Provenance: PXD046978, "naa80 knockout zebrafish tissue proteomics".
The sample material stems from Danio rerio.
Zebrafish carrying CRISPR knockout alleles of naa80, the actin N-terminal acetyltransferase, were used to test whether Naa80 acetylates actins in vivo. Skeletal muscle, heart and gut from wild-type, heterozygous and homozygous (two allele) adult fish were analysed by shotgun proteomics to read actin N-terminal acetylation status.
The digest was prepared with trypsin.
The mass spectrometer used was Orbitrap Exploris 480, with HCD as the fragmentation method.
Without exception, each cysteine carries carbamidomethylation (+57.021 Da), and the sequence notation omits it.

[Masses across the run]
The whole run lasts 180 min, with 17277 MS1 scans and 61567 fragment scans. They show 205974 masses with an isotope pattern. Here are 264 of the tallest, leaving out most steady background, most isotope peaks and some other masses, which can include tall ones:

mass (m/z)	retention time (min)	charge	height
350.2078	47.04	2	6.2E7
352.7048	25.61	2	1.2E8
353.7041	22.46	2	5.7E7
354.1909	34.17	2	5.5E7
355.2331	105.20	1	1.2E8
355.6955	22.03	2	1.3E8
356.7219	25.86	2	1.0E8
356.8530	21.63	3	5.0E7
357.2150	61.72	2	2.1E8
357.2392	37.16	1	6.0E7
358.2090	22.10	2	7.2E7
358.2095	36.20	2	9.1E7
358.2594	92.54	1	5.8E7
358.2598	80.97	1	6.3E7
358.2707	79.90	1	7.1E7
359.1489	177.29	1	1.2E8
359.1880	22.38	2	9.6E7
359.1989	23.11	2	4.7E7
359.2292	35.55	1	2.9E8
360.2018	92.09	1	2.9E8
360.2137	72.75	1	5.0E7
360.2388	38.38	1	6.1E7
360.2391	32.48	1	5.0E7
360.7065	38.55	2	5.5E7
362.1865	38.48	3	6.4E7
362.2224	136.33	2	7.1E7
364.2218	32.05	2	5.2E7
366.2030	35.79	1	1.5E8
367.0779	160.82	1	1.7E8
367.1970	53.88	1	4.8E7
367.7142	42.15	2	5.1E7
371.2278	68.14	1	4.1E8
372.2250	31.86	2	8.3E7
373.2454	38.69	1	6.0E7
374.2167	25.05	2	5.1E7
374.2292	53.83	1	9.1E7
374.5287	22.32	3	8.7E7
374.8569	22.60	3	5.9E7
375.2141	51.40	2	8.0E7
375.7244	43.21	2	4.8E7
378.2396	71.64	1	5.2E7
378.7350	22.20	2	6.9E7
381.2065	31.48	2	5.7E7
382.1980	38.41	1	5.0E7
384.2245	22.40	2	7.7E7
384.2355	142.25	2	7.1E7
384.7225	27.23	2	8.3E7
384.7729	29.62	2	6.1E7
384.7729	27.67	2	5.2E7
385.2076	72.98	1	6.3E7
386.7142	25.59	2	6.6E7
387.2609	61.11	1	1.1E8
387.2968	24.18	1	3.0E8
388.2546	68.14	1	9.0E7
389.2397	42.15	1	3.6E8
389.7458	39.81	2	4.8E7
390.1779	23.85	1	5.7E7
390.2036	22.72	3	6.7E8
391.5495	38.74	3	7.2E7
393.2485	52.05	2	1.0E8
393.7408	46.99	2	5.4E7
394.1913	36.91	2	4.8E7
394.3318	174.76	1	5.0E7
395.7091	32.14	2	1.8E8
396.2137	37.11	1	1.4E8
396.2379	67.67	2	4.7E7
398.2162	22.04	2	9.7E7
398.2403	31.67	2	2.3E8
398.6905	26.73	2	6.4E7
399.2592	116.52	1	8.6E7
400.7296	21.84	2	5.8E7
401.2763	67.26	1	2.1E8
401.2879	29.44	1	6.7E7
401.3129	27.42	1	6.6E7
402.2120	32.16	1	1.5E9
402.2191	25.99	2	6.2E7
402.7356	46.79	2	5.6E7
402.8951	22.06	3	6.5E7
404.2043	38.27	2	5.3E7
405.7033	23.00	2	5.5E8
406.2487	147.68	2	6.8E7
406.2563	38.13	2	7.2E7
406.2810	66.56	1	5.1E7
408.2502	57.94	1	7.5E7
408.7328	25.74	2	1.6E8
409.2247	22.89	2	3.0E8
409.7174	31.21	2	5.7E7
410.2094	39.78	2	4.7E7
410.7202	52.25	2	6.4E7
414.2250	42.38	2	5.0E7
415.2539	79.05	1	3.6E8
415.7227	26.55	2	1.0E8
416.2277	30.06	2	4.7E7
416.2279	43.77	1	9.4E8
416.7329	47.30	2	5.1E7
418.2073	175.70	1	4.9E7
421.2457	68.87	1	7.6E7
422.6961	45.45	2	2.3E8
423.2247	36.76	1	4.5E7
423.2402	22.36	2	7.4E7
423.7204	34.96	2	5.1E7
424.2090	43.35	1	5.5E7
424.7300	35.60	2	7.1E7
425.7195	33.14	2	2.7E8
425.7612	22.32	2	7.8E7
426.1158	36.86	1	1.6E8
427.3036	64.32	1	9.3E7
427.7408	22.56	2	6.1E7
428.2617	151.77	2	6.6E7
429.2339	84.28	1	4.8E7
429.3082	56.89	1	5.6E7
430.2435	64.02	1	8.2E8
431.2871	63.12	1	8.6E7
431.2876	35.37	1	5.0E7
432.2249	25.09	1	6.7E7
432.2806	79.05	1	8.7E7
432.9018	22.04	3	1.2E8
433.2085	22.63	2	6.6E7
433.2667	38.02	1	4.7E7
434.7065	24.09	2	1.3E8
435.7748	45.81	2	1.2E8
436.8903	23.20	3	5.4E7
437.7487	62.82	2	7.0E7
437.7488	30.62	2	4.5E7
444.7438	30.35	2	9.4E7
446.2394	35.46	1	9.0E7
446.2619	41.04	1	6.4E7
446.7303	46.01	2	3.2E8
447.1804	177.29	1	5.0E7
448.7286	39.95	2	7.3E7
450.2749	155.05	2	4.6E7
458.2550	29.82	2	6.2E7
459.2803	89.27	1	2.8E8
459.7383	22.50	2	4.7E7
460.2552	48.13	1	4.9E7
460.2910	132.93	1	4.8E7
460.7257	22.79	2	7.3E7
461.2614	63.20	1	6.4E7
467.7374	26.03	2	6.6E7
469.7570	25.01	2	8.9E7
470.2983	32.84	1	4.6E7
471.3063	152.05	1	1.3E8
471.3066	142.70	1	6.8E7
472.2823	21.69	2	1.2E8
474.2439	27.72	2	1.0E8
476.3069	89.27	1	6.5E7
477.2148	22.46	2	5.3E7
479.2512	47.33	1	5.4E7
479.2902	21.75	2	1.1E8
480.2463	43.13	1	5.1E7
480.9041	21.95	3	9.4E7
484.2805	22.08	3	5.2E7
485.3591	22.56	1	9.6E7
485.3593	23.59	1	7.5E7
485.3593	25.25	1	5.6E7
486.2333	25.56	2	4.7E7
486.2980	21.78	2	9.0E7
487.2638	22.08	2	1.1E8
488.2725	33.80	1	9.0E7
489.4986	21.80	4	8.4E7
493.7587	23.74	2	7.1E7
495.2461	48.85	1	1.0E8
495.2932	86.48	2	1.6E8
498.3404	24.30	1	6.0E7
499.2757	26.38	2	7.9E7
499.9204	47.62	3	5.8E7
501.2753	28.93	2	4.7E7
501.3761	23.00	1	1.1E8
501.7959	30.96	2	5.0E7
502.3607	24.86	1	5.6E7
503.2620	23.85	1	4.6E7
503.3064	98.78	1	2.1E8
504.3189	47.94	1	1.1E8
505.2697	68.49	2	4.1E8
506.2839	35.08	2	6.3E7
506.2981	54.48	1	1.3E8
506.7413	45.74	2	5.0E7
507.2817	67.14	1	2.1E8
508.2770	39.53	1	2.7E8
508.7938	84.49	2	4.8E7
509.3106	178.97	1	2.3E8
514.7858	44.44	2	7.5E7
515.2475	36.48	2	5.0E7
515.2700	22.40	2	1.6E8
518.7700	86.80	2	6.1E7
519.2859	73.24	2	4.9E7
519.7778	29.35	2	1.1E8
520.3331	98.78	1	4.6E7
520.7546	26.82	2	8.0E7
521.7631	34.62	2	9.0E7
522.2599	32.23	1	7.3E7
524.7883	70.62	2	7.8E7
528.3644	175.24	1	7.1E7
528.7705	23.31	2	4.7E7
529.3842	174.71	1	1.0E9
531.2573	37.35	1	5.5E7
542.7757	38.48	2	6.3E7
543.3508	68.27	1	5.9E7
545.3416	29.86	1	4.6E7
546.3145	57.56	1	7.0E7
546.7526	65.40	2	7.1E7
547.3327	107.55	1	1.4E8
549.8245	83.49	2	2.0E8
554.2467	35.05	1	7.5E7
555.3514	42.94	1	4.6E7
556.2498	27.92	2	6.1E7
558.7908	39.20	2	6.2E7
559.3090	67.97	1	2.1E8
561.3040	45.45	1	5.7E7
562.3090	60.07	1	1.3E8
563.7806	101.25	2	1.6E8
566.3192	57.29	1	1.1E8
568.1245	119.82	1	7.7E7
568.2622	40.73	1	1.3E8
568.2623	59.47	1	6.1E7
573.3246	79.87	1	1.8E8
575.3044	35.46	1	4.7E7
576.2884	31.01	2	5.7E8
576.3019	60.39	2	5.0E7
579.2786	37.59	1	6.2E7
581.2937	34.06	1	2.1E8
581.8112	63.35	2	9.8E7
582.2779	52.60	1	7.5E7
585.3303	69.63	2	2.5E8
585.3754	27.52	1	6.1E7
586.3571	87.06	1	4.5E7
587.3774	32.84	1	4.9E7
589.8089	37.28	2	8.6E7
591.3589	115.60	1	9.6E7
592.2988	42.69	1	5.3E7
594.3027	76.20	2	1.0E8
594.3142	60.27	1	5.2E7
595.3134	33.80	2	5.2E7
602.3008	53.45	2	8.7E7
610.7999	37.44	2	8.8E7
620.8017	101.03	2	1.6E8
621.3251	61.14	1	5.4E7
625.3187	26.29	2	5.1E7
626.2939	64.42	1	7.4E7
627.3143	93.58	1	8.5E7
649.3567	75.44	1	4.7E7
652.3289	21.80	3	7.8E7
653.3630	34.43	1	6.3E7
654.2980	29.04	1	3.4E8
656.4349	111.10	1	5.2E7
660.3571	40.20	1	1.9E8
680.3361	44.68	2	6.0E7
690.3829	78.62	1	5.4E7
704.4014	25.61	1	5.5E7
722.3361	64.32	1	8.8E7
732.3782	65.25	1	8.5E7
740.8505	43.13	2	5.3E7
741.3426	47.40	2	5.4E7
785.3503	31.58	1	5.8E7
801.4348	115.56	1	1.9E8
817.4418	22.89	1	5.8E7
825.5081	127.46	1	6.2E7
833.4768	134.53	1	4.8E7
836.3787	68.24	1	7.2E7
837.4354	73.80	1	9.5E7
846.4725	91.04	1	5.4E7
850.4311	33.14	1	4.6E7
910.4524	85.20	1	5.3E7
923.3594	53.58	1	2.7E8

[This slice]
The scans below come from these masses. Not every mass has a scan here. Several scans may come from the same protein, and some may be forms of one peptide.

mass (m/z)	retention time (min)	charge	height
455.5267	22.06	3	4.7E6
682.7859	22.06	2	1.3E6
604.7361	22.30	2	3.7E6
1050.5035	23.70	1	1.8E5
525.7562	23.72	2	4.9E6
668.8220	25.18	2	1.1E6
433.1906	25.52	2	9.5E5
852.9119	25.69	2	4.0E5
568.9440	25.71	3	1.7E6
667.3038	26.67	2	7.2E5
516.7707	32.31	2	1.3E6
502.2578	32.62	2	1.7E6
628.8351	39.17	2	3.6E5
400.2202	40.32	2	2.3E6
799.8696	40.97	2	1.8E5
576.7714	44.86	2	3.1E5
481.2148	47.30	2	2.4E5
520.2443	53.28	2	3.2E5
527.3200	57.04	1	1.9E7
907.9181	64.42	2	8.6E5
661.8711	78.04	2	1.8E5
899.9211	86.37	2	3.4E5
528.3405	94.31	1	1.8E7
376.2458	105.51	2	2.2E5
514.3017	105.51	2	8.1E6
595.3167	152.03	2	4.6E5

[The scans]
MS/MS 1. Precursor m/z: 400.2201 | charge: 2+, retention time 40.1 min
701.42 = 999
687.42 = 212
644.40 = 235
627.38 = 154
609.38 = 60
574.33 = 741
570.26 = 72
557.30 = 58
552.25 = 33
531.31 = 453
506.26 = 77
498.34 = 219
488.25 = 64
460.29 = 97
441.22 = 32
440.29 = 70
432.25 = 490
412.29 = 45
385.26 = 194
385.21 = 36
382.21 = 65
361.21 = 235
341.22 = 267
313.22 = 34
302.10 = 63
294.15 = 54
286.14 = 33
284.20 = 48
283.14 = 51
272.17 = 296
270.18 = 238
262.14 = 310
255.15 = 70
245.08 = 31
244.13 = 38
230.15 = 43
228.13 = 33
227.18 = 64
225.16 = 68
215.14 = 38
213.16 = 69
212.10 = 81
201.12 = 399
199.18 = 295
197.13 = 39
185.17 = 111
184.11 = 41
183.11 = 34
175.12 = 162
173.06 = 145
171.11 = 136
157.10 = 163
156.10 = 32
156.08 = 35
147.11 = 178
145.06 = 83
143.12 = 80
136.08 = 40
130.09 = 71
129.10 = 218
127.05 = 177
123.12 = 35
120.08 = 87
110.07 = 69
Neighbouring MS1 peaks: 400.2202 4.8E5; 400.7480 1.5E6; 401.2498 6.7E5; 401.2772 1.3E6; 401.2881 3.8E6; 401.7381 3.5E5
Fragment assignments:
175.12 y1
272.17 y2
385.26 y3
498.34 y4
627.38 y5
173.06 b2
302.10 b3
255.15 y2-NH3
609.38 y5-H2O
145.06 a2
Possible peptides:
1. GDELIPR (0.75)
From: Aldo-keto reductase family 1 member A1-A (akr1a1a, Q6AZW2), if the peptide is right

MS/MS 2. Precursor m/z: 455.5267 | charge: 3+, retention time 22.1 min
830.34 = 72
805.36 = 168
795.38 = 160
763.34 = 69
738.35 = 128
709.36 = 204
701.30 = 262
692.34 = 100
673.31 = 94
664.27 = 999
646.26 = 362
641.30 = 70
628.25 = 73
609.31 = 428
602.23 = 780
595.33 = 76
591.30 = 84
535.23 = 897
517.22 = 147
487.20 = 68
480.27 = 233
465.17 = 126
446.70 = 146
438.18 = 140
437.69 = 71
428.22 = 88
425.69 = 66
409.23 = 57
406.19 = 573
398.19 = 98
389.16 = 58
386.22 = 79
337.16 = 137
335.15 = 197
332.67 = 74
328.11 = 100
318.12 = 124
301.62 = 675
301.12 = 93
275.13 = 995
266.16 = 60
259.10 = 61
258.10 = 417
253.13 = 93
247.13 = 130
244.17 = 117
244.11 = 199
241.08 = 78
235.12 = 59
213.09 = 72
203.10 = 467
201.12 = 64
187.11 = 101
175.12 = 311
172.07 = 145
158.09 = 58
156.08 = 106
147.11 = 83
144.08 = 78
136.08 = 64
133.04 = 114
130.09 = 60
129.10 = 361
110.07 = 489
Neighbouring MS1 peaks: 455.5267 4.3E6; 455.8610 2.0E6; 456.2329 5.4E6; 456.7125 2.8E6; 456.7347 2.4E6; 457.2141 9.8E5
Fragment assignments:
175.12 y1
335.15 y2
406.19 y3
535.23 y4
664.27 y5
763.34 y6
275.13 b2
487.20 b4
244.11 b4(2+)
602.23 b5
301.62 b5(2+)
701.30 b6
830.34 b7
158.09 y1-NH3
318.12 y2-NH3
389.16 y3-NH3
517.22 y4-H2O
646.26 y5-H2O
247.13 a2
673.31 a6
213.09 int(PD)
235.12 int(HP)
465.17 int(HPDD)
110.07 Imm-H
133.04 Imm-C(cam)
Possible peptides:
1. HHPDDVEEACR (0.99)
From: Aldo-keto reductase family 1 member A1-A (akr1a1a, Q6AZW2)

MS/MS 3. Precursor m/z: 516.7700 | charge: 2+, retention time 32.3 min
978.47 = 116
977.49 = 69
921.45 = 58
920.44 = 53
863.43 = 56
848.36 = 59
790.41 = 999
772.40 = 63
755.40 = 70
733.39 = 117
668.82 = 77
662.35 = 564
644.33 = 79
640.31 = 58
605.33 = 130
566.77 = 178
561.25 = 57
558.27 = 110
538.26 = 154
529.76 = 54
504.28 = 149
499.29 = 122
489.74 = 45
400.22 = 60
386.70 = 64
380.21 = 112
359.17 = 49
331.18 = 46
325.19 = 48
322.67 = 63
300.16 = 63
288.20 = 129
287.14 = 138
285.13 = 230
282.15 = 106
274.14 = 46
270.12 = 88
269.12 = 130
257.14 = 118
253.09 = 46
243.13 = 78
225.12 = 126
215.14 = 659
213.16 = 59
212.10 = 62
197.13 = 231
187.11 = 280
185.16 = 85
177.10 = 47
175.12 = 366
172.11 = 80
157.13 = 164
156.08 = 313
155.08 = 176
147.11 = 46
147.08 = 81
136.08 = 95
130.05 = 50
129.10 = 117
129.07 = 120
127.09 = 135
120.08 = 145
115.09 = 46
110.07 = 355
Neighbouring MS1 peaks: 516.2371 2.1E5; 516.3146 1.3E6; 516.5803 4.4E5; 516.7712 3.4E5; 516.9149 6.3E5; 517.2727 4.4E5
Fragment assignments:
175.12 y1
288.20 y2
504.28 y4
605.33 y5
662.35 y6
733.39 y7
790.41 y8
243.13 b2
300.16 b3
400.22 y3-NH3
644.33 y6-H2O
322.67 y6-H2O(2+)
772.40 y8-H2O
386.70 y8-H2O(2+)
225.12 b2-H2O
282.15 b3-H2O
215.14 a2
129.07 int(GA)
287.14 int(GAGT)
Possible peptides:
1. EIGAGTSEIR (0.99)
From: Isovaleryl-CoA dehydrogenase, mitochondrial (ivd, Q7ZTH9)

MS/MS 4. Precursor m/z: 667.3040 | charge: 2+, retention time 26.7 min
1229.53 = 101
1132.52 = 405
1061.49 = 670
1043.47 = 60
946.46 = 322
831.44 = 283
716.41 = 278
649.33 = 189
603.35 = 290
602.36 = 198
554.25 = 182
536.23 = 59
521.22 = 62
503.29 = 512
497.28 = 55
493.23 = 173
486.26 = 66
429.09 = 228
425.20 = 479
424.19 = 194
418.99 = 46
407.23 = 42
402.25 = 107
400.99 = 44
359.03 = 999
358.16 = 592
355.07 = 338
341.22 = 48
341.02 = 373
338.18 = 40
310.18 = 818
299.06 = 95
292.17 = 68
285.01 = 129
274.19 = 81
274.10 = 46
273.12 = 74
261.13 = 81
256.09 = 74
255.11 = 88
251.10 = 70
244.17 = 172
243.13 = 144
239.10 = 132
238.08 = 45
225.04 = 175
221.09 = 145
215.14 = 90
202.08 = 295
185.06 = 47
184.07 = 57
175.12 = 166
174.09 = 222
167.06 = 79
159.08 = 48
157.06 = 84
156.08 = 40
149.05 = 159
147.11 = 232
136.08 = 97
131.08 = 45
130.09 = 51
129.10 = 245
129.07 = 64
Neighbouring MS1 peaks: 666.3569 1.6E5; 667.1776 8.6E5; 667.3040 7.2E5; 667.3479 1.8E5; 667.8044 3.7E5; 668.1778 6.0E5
Fragment assignments:
175.12 y1
274.19 y2
402.25 y3
503.29 y4
602.36 y5
716.41 y6
831.44 y7
946.46 y8
1061.49 y9
1132.52 y10
202.08 b2
273.12 b3
1043.47 y9-H2O
184.07 b2-H2O
185.06 b2-NH3
255.11 b3-H2O
256.09 b3-NH3
174.09 a2
274.10 int(SAD)
Possible peptides:
1. NSADDDNVTQVR (0.99)
From: Catalase (cat, A0A8M1PAV5)

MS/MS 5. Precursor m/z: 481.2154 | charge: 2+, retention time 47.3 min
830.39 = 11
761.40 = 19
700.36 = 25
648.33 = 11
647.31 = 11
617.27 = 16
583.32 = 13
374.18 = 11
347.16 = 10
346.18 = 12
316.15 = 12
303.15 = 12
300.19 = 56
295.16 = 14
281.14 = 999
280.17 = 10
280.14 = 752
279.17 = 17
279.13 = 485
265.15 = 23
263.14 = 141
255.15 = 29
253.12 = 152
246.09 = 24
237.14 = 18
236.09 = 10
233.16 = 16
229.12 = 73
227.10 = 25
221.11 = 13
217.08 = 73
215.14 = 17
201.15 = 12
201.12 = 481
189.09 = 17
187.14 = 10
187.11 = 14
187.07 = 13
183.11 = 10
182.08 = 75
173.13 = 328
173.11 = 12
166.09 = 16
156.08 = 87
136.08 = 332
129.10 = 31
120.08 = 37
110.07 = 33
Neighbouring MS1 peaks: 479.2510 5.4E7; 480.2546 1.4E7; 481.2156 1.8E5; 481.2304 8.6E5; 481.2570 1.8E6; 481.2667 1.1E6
Fragment assignments:
156.08 y1
303.15 y2
374.18 y3
617.27 y5
830.39 y7
246.09 b2
110.07 Imm-H
120.08 Imm-F
Possible peptides:
1. MNVDQAFH (0.80)
From: RAS-related 2 (rras2, Q568M0), if the peptide is right

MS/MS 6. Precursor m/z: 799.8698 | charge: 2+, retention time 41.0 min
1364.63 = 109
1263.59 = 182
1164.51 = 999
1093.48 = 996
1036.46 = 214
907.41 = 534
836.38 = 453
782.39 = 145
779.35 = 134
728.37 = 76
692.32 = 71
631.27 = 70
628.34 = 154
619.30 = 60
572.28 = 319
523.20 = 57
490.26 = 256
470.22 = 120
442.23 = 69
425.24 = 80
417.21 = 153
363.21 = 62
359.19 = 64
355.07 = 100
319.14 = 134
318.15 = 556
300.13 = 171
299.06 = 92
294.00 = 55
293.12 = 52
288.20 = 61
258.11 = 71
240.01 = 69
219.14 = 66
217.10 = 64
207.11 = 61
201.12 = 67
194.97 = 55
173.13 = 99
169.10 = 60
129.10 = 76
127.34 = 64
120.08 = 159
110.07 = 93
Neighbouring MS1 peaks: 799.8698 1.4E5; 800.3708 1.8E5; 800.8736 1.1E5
Fragment assignments:
490.26 y4
779.35 y7
836.38 y8
1036.46 y10
1093.48 y11
1164.51 y12
1263.59 y13
1364.63 y14
692.32 b7
907.41 b10
217.10 b2-H2O
318.15 b3-H2O
417.21 b4-H2O
207.11 a2
173.13 int(TV-CO)
201.12 int(TV)
258.11 int(AGE)
359.19 int(STVA)
120.08 Imm-F
Possible peptides:
1. FSTVAGEAGSSDTVRD (0.99)
From: Catalase (cat, A0A8M1PAV5)

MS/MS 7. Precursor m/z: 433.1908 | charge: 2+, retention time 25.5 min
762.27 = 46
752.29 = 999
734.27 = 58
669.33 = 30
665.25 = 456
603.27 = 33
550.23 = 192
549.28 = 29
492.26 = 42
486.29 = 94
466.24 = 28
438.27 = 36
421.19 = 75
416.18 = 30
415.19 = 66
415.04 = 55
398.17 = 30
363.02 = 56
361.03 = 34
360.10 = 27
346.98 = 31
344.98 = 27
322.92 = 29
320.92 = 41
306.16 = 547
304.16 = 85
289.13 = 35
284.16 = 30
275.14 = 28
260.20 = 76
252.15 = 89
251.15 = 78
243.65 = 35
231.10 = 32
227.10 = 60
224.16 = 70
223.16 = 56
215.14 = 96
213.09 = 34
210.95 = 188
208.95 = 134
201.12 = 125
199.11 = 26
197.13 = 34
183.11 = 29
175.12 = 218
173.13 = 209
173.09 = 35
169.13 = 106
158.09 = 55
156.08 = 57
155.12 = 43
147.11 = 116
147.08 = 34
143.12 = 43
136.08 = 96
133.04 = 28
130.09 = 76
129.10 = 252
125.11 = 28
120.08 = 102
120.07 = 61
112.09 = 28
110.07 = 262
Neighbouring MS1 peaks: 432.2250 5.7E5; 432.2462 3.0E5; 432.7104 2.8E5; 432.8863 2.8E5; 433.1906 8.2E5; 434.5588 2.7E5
Fragment assignments:
175.12 y1
306.16 y2
421.19 y3
550.23 y4
665.25 y5
752.29 y6
201.12 b2
158.09 y1-NH3
289.13 y2-NH3
734.27 y6-H2O
183.11 b2-H2O
173.13 a2
360.10 int(DED)
112.09 Imm-R-NH3
Possible peptides:
1. LSDEDMR (0.99)
From: Aldo-keto reductase family 1 member A1-A (akr1a1a, Q6AZW2)

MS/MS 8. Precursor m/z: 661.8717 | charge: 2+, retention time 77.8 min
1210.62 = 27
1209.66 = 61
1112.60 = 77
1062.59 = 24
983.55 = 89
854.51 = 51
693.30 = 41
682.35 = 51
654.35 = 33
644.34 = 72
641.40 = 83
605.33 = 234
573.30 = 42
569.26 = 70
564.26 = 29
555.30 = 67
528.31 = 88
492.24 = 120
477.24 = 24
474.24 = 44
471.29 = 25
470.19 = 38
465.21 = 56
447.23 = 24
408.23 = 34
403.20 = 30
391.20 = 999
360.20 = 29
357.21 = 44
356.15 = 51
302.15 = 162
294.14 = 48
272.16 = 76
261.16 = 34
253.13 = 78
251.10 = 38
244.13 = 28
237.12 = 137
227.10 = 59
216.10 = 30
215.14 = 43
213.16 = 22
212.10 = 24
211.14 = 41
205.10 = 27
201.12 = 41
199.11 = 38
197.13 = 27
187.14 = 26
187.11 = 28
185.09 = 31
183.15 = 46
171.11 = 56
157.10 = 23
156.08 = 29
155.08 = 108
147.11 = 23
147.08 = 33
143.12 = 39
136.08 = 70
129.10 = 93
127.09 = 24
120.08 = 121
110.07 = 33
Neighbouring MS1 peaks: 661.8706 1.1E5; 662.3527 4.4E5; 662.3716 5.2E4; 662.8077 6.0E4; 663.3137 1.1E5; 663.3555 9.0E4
Fragment assignments:
147.11 y1
261.16 y2
471.29 y4
528.31 y5
641.40 y6
854.51 y8
983.55 y9
1112.60 y10
1209.66 y11
605.33 y11(2+)
211.14 b2
682.35 b6
1062.59 b10
129.10 y1-H2O
244.13 y2-NH3
357.21 y3-NH3
183.15 a2
654.35 a6
356.15 int(PEE)
470.19 int(PEEN)
569.26 int(PEENV)
Possible peptides:
1. IPEENVLGPLNK (0.99)
From: Isovaleryl-CoA dehydrogenase, mitochondrial (ivd, Q7ZTH9)

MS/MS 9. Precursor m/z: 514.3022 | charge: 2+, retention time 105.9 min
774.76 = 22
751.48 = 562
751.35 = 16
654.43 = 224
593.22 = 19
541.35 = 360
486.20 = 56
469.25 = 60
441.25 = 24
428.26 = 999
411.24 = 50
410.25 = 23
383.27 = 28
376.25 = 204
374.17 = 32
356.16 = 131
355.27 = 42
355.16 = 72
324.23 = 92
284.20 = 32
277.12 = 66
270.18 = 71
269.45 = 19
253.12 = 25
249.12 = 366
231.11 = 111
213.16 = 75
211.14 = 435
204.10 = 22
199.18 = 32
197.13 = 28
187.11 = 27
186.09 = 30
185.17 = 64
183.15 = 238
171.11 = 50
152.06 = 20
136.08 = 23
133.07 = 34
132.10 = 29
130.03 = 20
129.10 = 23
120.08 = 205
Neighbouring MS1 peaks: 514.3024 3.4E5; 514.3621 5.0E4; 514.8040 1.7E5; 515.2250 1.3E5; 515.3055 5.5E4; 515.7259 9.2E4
Fragment assignments:
428.26 y4
541.35 y5
654.43 y6
751.48 y7
376.25 y7(2+)
277.12 b2
374.17 b3
411.24 y4-NH3
356.16 b3-H2O
469.25 b4-H2O
249.12 a2
183.15 int(PL-CO)
197.13 int(PV)
211.14 int(PL)
324.23 int(PLI)
120.08 Imm-F
Possible peptides:
1. EFPLIPVGR (0.98)
From: Catalase (cat, A0A8M1PAV5)

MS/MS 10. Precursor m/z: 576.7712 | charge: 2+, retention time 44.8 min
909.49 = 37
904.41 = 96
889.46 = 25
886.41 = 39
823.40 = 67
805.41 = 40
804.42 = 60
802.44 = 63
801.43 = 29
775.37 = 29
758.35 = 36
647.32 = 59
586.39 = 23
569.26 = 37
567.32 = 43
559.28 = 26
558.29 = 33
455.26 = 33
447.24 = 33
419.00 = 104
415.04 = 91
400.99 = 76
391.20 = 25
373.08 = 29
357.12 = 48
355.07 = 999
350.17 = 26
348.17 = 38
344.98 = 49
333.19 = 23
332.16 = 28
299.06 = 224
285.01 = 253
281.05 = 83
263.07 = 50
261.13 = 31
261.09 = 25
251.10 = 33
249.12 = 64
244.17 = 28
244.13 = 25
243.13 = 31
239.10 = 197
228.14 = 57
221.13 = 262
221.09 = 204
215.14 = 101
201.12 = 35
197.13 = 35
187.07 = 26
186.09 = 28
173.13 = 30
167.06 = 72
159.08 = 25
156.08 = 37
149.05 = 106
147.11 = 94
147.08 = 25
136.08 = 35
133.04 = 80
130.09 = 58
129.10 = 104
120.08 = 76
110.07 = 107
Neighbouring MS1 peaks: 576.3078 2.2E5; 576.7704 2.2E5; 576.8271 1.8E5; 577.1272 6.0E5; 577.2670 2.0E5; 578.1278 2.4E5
Fragment assignments:
147.11 y1
333.19 y2
447.24 y3
647.32 y5
775.37 y6
904.41 y7
249.12 b2
129.10 y1-H2O
130.09 y1-NH3
758.35 y6-NH3
886.41 y7-H2O
221.13 a2
350.17 a3
120.08 Imm-F
Possible peptides:
1. TFEQAENWK (0.90)
From: Catalase (cat, A0A8M1PAV5)

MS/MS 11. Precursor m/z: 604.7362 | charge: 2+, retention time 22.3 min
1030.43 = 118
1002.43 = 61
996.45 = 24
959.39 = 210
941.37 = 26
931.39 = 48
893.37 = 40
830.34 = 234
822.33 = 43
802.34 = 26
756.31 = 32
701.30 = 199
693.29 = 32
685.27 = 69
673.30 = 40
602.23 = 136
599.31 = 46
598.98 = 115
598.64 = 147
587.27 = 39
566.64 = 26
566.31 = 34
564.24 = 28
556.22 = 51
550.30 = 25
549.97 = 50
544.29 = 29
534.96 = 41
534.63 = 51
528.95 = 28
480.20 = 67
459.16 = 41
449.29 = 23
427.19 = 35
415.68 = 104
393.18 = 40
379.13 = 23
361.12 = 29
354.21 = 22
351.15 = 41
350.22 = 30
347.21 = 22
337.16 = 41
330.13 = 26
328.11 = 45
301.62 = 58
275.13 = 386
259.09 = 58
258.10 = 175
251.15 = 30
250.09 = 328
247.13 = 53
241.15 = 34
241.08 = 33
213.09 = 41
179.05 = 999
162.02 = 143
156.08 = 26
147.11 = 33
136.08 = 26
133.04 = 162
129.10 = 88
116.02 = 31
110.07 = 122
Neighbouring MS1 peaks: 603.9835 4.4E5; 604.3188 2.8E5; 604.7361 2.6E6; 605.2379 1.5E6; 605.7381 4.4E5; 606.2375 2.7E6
Against scan 2, the neutral mass is about 156.10 Da lighter. Recurring here: that scan's b2, b5, b5(2+), b6 and b7. Moved by the same mass: scan 2's y2 to 179.05 (y1 here), y3 to 250.09 (y2 here), y4 to 379.13 (y3 here).
Fragment assignments:
179.05 y1
250.09 y2
379.13 y3
275.13 b2
602.23 b5
301.62 b5(2+)
701.30 b6
351.15 b6(2+)
830.34 b7
415.68 b7(2+)
959.39 b8
480.20 b8(2+)
1030.43 b9
361.12 y3-H2O
941.37 b8-H2O
247.13 a2
673.30 a6
931.39 a8
1002.43 a9
213.09 int(PD)
241.08 int(EE-H2O)
259.09 int(EE)
328.11 int(PDD)
330.13 int(DDV)
427.19 int(PDDV)
685.27 int(PDDVEE)
110.07 Imm-H
133.04 Imm-C(cam)
Possible peptides:
1. HHPDDVEEAC (0.99)
From: Aldo-keto reductase family 1 member A1-A (akr1a1a, Q6AZW2)

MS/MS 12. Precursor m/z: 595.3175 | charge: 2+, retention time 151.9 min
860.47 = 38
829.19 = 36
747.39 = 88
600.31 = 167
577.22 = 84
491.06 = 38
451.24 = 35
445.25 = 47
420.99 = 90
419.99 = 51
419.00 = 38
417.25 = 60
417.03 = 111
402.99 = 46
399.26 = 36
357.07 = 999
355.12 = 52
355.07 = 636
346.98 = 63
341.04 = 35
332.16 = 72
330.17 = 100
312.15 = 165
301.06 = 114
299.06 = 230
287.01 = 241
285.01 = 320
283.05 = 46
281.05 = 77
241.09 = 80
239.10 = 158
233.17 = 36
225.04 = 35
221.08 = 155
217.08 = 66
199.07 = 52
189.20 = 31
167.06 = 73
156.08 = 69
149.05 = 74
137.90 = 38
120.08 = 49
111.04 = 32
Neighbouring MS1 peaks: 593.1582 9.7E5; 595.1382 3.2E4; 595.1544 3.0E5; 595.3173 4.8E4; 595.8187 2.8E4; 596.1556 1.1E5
Fragment assignments:
156.08 y1
600.31 y5
747.39 y6
860.47 y7
217.08 b2
330.17 b3
199.07 b2-H2O
312.15 b3-H2O
120.08 Imm-F
Possible peptides:
1. DTLLFPSFIH (0.99)
From: Catalase (cat, A0A8M1PAV5)

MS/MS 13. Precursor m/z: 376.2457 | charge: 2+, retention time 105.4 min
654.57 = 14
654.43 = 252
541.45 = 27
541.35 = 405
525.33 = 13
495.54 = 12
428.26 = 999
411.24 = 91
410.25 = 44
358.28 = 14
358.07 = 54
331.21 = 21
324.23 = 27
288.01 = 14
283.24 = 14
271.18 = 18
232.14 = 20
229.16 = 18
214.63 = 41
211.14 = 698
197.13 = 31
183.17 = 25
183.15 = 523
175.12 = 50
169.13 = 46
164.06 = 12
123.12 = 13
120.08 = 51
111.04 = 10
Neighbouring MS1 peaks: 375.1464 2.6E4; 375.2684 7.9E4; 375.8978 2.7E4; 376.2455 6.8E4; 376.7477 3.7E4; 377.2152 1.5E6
Compared with scan 9, this peptide measures about 276.11 Da lighter. The two peak together, so the shorter may have broken off the longer in the ion source. Shared peaks include that scan's y4, y5 and y6.
Fragment assignments:
175.12 y1
232.14 y2
331.21 y3
428.26 y4
214.63 y4(2+)
541.35 y5
271.18 y5(2+)
654.43 y6
211.14 b2
324.23 b3
410.25 y4-H2O
411.24 y4-NH3
183.15 a2
169.13 int(PV-CO)
197.13 int(PV)
Possible peptides:
1. PLIPVGR (0.95)
From: Catalase (cat, A0A8M1PAV5)

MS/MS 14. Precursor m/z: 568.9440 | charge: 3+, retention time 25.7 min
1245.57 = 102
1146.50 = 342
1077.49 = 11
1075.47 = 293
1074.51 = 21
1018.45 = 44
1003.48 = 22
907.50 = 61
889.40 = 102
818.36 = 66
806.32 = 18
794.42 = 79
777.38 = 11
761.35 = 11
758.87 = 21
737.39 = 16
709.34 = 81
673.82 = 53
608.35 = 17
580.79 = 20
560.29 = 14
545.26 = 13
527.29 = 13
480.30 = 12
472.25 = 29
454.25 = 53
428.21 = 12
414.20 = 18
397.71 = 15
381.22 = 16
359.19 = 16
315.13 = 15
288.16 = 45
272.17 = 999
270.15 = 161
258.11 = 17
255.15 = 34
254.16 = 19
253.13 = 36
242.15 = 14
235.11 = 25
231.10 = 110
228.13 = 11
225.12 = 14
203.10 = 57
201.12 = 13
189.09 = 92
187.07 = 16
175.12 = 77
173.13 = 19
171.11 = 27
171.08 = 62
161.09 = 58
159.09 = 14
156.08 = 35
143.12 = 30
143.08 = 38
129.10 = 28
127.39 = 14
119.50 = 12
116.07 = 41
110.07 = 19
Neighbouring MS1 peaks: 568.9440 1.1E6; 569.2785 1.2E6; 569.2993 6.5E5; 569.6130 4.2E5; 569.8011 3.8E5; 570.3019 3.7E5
Fragment assignments:
175.12 y1
272.17 y2
580.79 y11(2+)
673.82 y13(2+)
709.34 y14(2+)
758.87 y15(2+)
189.09 b2
288.16 b3
359.19 b4
254.16 y2-H2O
255.15 y2-NH3
171.08 b2-H2O
270.15 b3-H2O
161.09 a2
143.12 int(VA-CO)
171.11 int(VA)
173.13 int(TV-CO)
187.07 int(GE)
201.12 int(TV)
228.13 int(VAG)
258.11 int(AGE)
315.13 int(GEAG)
472.25 int(DTVR)
Possible peptides:
1. STVAGEAGSSDTVRDPR (0.90)
From: Catalase (cat, A0A8M1PAV5)

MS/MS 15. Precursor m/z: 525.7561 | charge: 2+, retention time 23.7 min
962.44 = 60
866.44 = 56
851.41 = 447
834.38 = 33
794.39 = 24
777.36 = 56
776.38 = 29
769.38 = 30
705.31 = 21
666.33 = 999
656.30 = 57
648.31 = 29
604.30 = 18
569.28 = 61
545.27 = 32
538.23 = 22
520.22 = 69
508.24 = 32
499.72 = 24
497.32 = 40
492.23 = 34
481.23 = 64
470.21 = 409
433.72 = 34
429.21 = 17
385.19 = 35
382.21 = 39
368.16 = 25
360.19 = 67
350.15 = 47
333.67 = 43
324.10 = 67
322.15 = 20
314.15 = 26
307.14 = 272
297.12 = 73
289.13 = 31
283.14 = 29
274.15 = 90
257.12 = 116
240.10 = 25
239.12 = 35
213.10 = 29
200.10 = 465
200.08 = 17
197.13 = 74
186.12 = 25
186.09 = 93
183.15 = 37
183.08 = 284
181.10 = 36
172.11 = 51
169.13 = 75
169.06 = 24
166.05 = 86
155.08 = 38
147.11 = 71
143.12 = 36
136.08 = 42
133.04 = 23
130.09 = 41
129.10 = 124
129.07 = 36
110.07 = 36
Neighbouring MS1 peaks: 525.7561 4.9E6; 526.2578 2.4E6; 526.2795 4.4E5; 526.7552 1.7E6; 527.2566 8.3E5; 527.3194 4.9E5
Fragment assignments:
147.11 y1
307.14 y2
470.21 y3
569.28 y4
666.33 y5
333.67 y5(2+)
794.39 y6
851.41 y7
200.10 b2
257.12 b3
385.19 b4
129.10 y1-H2O
130.09 y1-NH3
289.13 y2-H2O
777.36 y6-NH3
834.38 y7-NH3
962.44 y8-NH3
183.08 b2-NH3
239.12 b3-H2O
240.10 b3-NH3
368.16 b4-NH3
172.11 a2
169.13 int(PV-CO)
186.09 int(QG)
197.13 int(PV)
283.14 int(GQP)
314.15 int(QGQ)
324.10 int(YC)
360.19 int(PVY)
382.21 int(GQPV)
520.22 int(PVYC)
133.04 Imm-C(cam)
136.08 Imm-Y
Possible peptides:
1. AQGQPVYCK (0.99)
From: Catalase (cat, A0A8M1PAV5)

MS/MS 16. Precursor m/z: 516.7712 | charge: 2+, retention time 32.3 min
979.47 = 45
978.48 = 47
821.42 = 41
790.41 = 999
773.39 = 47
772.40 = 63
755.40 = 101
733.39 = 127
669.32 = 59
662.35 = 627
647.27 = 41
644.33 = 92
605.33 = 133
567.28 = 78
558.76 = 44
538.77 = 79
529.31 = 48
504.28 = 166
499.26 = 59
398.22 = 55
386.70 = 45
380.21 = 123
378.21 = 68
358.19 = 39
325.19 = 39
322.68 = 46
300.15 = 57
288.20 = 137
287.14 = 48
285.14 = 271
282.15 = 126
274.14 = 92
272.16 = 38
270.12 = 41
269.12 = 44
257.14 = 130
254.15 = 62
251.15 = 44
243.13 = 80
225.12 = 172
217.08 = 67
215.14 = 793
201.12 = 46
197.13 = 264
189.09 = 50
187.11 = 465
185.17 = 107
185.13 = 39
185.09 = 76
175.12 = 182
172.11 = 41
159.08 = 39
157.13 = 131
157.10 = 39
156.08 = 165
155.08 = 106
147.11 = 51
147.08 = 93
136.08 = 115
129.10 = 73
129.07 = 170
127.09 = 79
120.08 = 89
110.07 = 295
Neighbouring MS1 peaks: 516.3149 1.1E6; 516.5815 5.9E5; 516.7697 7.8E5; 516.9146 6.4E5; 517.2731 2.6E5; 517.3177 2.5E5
Same precursor as scan 3 and at about the same time. Shared peaks include scan 3's b3, y1, y2, y4, y5, y6, y7 and y8.
Fragment assignments:
175.12 y1
288.20 y2
504.28 y4
605.33 y5
662.35 y6
733.39 y7
790.41 y8
243.13 b2
300.15 b3
644.33 y6-H2O
322.68 y6-H2O(2+)
358.19 y7-H2O(2+)
772.40 y8-H2O
386.70 y8-H2O(2+)
225.12 b2-H2O
282.15 b3-H2O
215.14 a2
272.16 a3
129.07 int(GA)
159.08 int(GT)
189.09 int(TS)
217.08 int(SE)
287.14 int(GAGT)
Possible peptides:
1. EIGAGTSEIR (0.99)
From: Isovaleryl-CoA dehydrogenase, mitochondrial (ivd, Q7ZTH9)

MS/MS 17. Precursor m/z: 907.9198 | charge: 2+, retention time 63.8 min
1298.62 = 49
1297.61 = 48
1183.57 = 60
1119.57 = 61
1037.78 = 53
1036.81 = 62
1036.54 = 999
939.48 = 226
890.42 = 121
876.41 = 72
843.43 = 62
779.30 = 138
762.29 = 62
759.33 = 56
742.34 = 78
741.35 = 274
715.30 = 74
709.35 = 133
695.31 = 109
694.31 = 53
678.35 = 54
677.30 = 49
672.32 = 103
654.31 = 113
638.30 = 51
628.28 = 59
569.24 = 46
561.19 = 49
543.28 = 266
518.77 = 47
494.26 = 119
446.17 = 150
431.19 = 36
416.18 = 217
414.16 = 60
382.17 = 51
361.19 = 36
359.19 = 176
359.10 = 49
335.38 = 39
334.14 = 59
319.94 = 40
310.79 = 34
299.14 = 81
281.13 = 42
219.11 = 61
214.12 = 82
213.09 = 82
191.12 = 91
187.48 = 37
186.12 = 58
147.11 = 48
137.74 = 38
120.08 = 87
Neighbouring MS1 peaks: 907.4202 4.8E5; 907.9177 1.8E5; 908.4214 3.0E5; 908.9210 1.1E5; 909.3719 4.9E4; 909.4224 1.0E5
Fragment assignments:
147.11 y1
359.19 y3
543.28 y5
672.32 y6
939.48 y9
1036.54 y10
518.77 y10(2+)
1183.57 y11
1297.61 y12
741.35 y14(2+)
219.11 b2
334.14 b3
431.19 b4
779.30 b7
654.31 y6-H2O
1119.57 y11-CH4SO
709.35 y14-CH4SO(2+)
715.30 b7-CH4SO
762.29 b7-NH3
191.12 a2
213.09 int(DP)
281.13 int(PSN-H2O)
299.14 int(PSN)
446.17 int(PSNM[+15.9949])
494.26 int(PPGIE)
120.08 Imm-F
1298.62 y12 13C
Possible peptides:
1. AFDPSNM[+15.9949]PPGIEPSPDK (0.99)
From: Catalase (cat, A0A8M1PAV5)

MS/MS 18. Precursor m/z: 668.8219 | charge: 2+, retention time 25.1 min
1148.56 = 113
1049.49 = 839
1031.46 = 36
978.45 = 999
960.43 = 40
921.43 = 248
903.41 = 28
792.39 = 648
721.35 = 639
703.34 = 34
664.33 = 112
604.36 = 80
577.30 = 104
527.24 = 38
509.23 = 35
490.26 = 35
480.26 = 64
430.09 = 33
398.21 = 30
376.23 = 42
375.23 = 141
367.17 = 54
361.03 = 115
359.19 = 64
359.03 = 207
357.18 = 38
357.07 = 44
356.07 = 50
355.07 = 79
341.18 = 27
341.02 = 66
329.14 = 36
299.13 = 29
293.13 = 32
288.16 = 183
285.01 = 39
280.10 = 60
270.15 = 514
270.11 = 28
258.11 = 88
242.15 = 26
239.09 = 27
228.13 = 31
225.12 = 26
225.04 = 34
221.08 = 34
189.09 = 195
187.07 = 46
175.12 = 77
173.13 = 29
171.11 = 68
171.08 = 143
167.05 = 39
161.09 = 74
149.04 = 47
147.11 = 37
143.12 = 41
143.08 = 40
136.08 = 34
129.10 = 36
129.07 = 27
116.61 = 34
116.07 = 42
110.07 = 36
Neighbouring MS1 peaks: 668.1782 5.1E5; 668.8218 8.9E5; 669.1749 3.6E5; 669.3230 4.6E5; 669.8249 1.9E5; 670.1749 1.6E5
Against scan 14, this peptide measures about 368.18 Da lighter. Recurring here: that scan's b2, b3, b4 and y1.
Fragment assignments:
175.12 y1
375.23 y3
490.26 y4
577.30 y5
664.33 y6
721.35 y7
792.39 y8
921.43 y9
978.45 y10
1049.49 y11
1148.56 y12
189.09 b2
288.16 b3
359.19 b4
703.34 y7-H2O
903.41 y9-H2O
171.08 b2-H2O
270.15 b3-H2O
341.18 b4-H2O
398.21 b5-H2O
527.24 b6-H2O
161.09 a2
129.07 int(AG)
143.12 int(VA-CO)
171.11 int(VA)
187.07 int(GE)
228.13 int(VAG)
258.11 int(AGE)
329.14 int(AGEA)
357.18 int(VAGE)
Possible peptides:
1. STVAGEAGSSDTVR (0.99)
From: Catalase (cat, A0A8M1PAV5)

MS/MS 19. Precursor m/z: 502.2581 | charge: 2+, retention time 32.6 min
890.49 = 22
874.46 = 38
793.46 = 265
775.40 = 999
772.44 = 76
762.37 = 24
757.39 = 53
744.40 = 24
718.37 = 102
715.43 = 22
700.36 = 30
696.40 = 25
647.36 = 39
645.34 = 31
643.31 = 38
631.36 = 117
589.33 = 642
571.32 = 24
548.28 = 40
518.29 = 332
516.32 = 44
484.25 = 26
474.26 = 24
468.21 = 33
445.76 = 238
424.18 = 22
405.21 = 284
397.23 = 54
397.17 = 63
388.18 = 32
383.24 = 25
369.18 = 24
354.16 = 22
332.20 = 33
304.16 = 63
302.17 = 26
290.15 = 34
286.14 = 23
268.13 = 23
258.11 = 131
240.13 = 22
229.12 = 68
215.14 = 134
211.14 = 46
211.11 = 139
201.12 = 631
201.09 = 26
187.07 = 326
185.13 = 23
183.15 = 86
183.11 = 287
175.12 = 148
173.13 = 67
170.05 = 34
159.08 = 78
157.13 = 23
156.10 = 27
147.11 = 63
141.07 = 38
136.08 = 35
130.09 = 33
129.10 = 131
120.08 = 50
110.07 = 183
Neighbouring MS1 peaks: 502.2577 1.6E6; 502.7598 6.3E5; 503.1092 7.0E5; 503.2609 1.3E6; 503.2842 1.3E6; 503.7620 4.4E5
Fragment assignments:
175.12 y1
304.16 y2
405.21 y3
518.29 y4
589.33 y5
718.37 y6
775.40 y7
874.46 y8
229.12 b2
286.14 b3
700.36 b7
388.18 y3-NH3
571.32 y5-H2O
757.39 y7-H2O
211.11 b2-H2O
268.13 b3-H2O
397.17 b4-H2O
468.21 b5-H2O
201.12 a2
157.13 int(AL-CO)
159.08 int(GE-CO)
185.13 int(AL)
187.07 int(GE)
201.09 int(EA)
215.14 int(LT)
258.11 int(GEA)
Possible peptides:
1. EVGEALTER (0.99)
From: Aldo-keto reductase family 1 member A1-A (akr1a1a, Q6AZW2)

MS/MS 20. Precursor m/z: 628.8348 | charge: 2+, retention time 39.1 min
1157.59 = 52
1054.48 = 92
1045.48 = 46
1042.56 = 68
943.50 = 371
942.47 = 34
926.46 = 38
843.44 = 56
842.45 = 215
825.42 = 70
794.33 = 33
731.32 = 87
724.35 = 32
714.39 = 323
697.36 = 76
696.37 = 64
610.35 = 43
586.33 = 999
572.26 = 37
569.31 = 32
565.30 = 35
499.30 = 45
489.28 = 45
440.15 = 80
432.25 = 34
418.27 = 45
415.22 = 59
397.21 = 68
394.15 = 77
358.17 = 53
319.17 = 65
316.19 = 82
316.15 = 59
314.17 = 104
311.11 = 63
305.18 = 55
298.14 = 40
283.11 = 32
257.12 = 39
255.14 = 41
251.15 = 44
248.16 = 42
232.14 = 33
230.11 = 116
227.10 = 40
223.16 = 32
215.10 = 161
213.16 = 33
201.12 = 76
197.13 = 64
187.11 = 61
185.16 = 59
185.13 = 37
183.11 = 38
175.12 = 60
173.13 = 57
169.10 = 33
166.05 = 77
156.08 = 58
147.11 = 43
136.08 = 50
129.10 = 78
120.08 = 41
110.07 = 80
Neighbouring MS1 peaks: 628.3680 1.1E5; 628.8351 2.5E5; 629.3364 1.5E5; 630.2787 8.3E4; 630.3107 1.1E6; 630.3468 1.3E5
Fragment assignments:
175.12 y1
232.14 y2
319.17 y3
432.25 y4
489.28 y5
586.33 y6
714.39 y7
842.45 y8
943.50 y9
1042.56 y10
1157.59 y11
215.10 b2
314.17 b3
415.22 b4
825.42 b8
569.31 y6-NH3
696.37 y7-H2O
697.36 y7-NH3
926.46 y9-NH3
397.21 b4-H2O
187.11 a2
173.13 int(VT-CO)
183.11 int(VT-H2O)
201.12 int(VT)
230.11 int(TQ)
257.12 int(QQ)
298.14 int(DVT-H2O)
316.15 int(DVT)
358.17 int(TQQ)
Possible peptides:
1. VDVTQQPGLSGR (0.99)
From: Zgc:112303 (tmx4, Q4KMD4)

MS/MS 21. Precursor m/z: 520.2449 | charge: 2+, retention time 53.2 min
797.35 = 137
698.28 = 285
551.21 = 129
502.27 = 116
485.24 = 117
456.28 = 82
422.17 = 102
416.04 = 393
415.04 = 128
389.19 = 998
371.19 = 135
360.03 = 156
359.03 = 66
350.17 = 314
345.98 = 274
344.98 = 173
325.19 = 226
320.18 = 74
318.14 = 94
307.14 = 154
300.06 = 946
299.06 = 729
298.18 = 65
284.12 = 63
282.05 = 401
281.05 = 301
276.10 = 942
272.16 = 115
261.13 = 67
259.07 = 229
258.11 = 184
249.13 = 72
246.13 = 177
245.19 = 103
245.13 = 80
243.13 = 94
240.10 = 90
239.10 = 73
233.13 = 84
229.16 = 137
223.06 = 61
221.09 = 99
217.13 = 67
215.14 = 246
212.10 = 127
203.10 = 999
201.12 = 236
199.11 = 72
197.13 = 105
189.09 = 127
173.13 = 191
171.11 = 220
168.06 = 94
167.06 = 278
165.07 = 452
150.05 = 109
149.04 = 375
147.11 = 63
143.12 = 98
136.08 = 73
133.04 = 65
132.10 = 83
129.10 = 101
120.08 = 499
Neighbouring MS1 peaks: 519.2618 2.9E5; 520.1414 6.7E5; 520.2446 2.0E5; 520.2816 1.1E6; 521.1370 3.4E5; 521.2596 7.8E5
Fragment assignments:
147.11 y1
307.14 y2
422.17 y3
551.21 y4
698.28 y5
797.35 y6
243.13 b2
129.10 y1-H2O
215.14 a2
120.08 Imm-F
133.04 Imm-C(cam)
Possible peptides:
1. ELVFEDCK (0.90)
From: Isovaleryl-CoA dehydrogenase, mitochondrial (ivd, Q7ZTH9)

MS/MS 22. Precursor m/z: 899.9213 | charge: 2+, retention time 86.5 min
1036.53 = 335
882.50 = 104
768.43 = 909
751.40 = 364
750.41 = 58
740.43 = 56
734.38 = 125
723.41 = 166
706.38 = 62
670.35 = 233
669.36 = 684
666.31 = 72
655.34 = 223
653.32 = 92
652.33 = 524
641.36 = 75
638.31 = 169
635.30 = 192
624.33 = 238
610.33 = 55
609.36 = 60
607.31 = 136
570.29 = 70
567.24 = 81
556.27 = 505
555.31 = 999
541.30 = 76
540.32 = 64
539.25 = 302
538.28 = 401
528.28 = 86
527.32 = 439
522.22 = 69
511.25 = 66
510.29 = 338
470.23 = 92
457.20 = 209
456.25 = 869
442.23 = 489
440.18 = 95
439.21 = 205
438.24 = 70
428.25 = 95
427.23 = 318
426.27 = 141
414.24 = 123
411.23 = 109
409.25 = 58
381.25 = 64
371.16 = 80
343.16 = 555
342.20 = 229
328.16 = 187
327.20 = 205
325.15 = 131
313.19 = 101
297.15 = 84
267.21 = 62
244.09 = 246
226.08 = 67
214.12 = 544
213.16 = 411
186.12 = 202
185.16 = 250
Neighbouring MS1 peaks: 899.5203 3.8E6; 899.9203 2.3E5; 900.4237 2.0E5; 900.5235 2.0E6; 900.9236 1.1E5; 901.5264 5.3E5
Fragment assignments:
1036.53 y10
Possible peptides:
1. AFDPSNMPPGIEPSPDK (0.45)
2. AFDPSNMPPGIESPPDK (0.15)
The peaks leave doubt about the order of one residue pair.
From: Catalase (cat, A0A8M1PAV5), if the peptide is right

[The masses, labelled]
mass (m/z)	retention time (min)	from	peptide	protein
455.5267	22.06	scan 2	HHPDDVEEACR	akr1a1a
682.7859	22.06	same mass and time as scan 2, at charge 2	HHPDDVEEACR	akr1a1a
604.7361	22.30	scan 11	HHPDDVEEAC	akr1a1a
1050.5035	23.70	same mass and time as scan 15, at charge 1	AQGQPVYCK	cat
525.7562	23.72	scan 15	AQGQPVYCK	cat
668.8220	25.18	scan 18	STVAGEAGSSDTVR	cat
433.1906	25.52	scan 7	LSDEDMR	akr1a1a
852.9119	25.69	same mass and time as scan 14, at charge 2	STVAGEAGSSDTVRDPR	cat
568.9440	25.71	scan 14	STVAGEAGSSDTVRDPR	cat
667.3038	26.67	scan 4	NSADDDNVTQVR	cat
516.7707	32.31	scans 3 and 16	EIGAGTSEIR	ivd
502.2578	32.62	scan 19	EVGEALTER	akr1a1a
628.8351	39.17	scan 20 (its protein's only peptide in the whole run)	VDVTQQPGLSGR	tmx4 (rests on one peptide)
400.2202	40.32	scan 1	GDELIPR (uncertain)	akr1a1a, if the peptide is right
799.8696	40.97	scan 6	FSTVAGEAGSSDTVRD	cat
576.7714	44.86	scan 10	TFEQAENWK	cat
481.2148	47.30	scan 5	MNVDQAFH (uncertain)	rras2, if the peptide is right
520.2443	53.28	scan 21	ELVFEDCK	ivd
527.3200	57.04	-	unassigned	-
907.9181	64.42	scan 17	AFDPSNM[+15.9949]PPGIEPSPDK	cat
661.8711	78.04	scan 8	IPEENVLGPLNK	ivd
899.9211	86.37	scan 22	AFDPSNMPPGIEPSPDK (only a guess)	cat, if the peptide is right
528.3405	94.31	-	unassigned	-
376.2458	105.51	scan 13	PLIPVGR	cat
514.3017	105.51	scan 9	EFPLIPVGR	cat
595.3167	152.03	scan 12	DTLLFPSFIH	cat

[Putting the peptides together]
- Scans 2, 7, 11 and 19: 4 peptides of Aldo-keto reductase family 1 member A1-A (akr1a1a, Q6AZW2). These scans cover residues 54-62, 85-95 and 280-286 of its 324 residues. Scan 1 may belong here too.
- Scans 3, 8, 16 and 21: 3 peptides of Isovaleryl-CoA dehydrogenase, mitochondrial (ivd, Q7ZTH9). These scans cover residues 247-266 and 396-405 of its 418 residues.
- Scans 4, 6, 9, 10, 12, 13, 14, 15, 17 and 18: 10 peptides of Catalase (cat, A0A8M1PAV5). These scans cover residues 113-130, 157-166, 225-233, 285-293, 307-315, 333-349 and 433-444 of its 526 residues. Scan 22 may belong here too.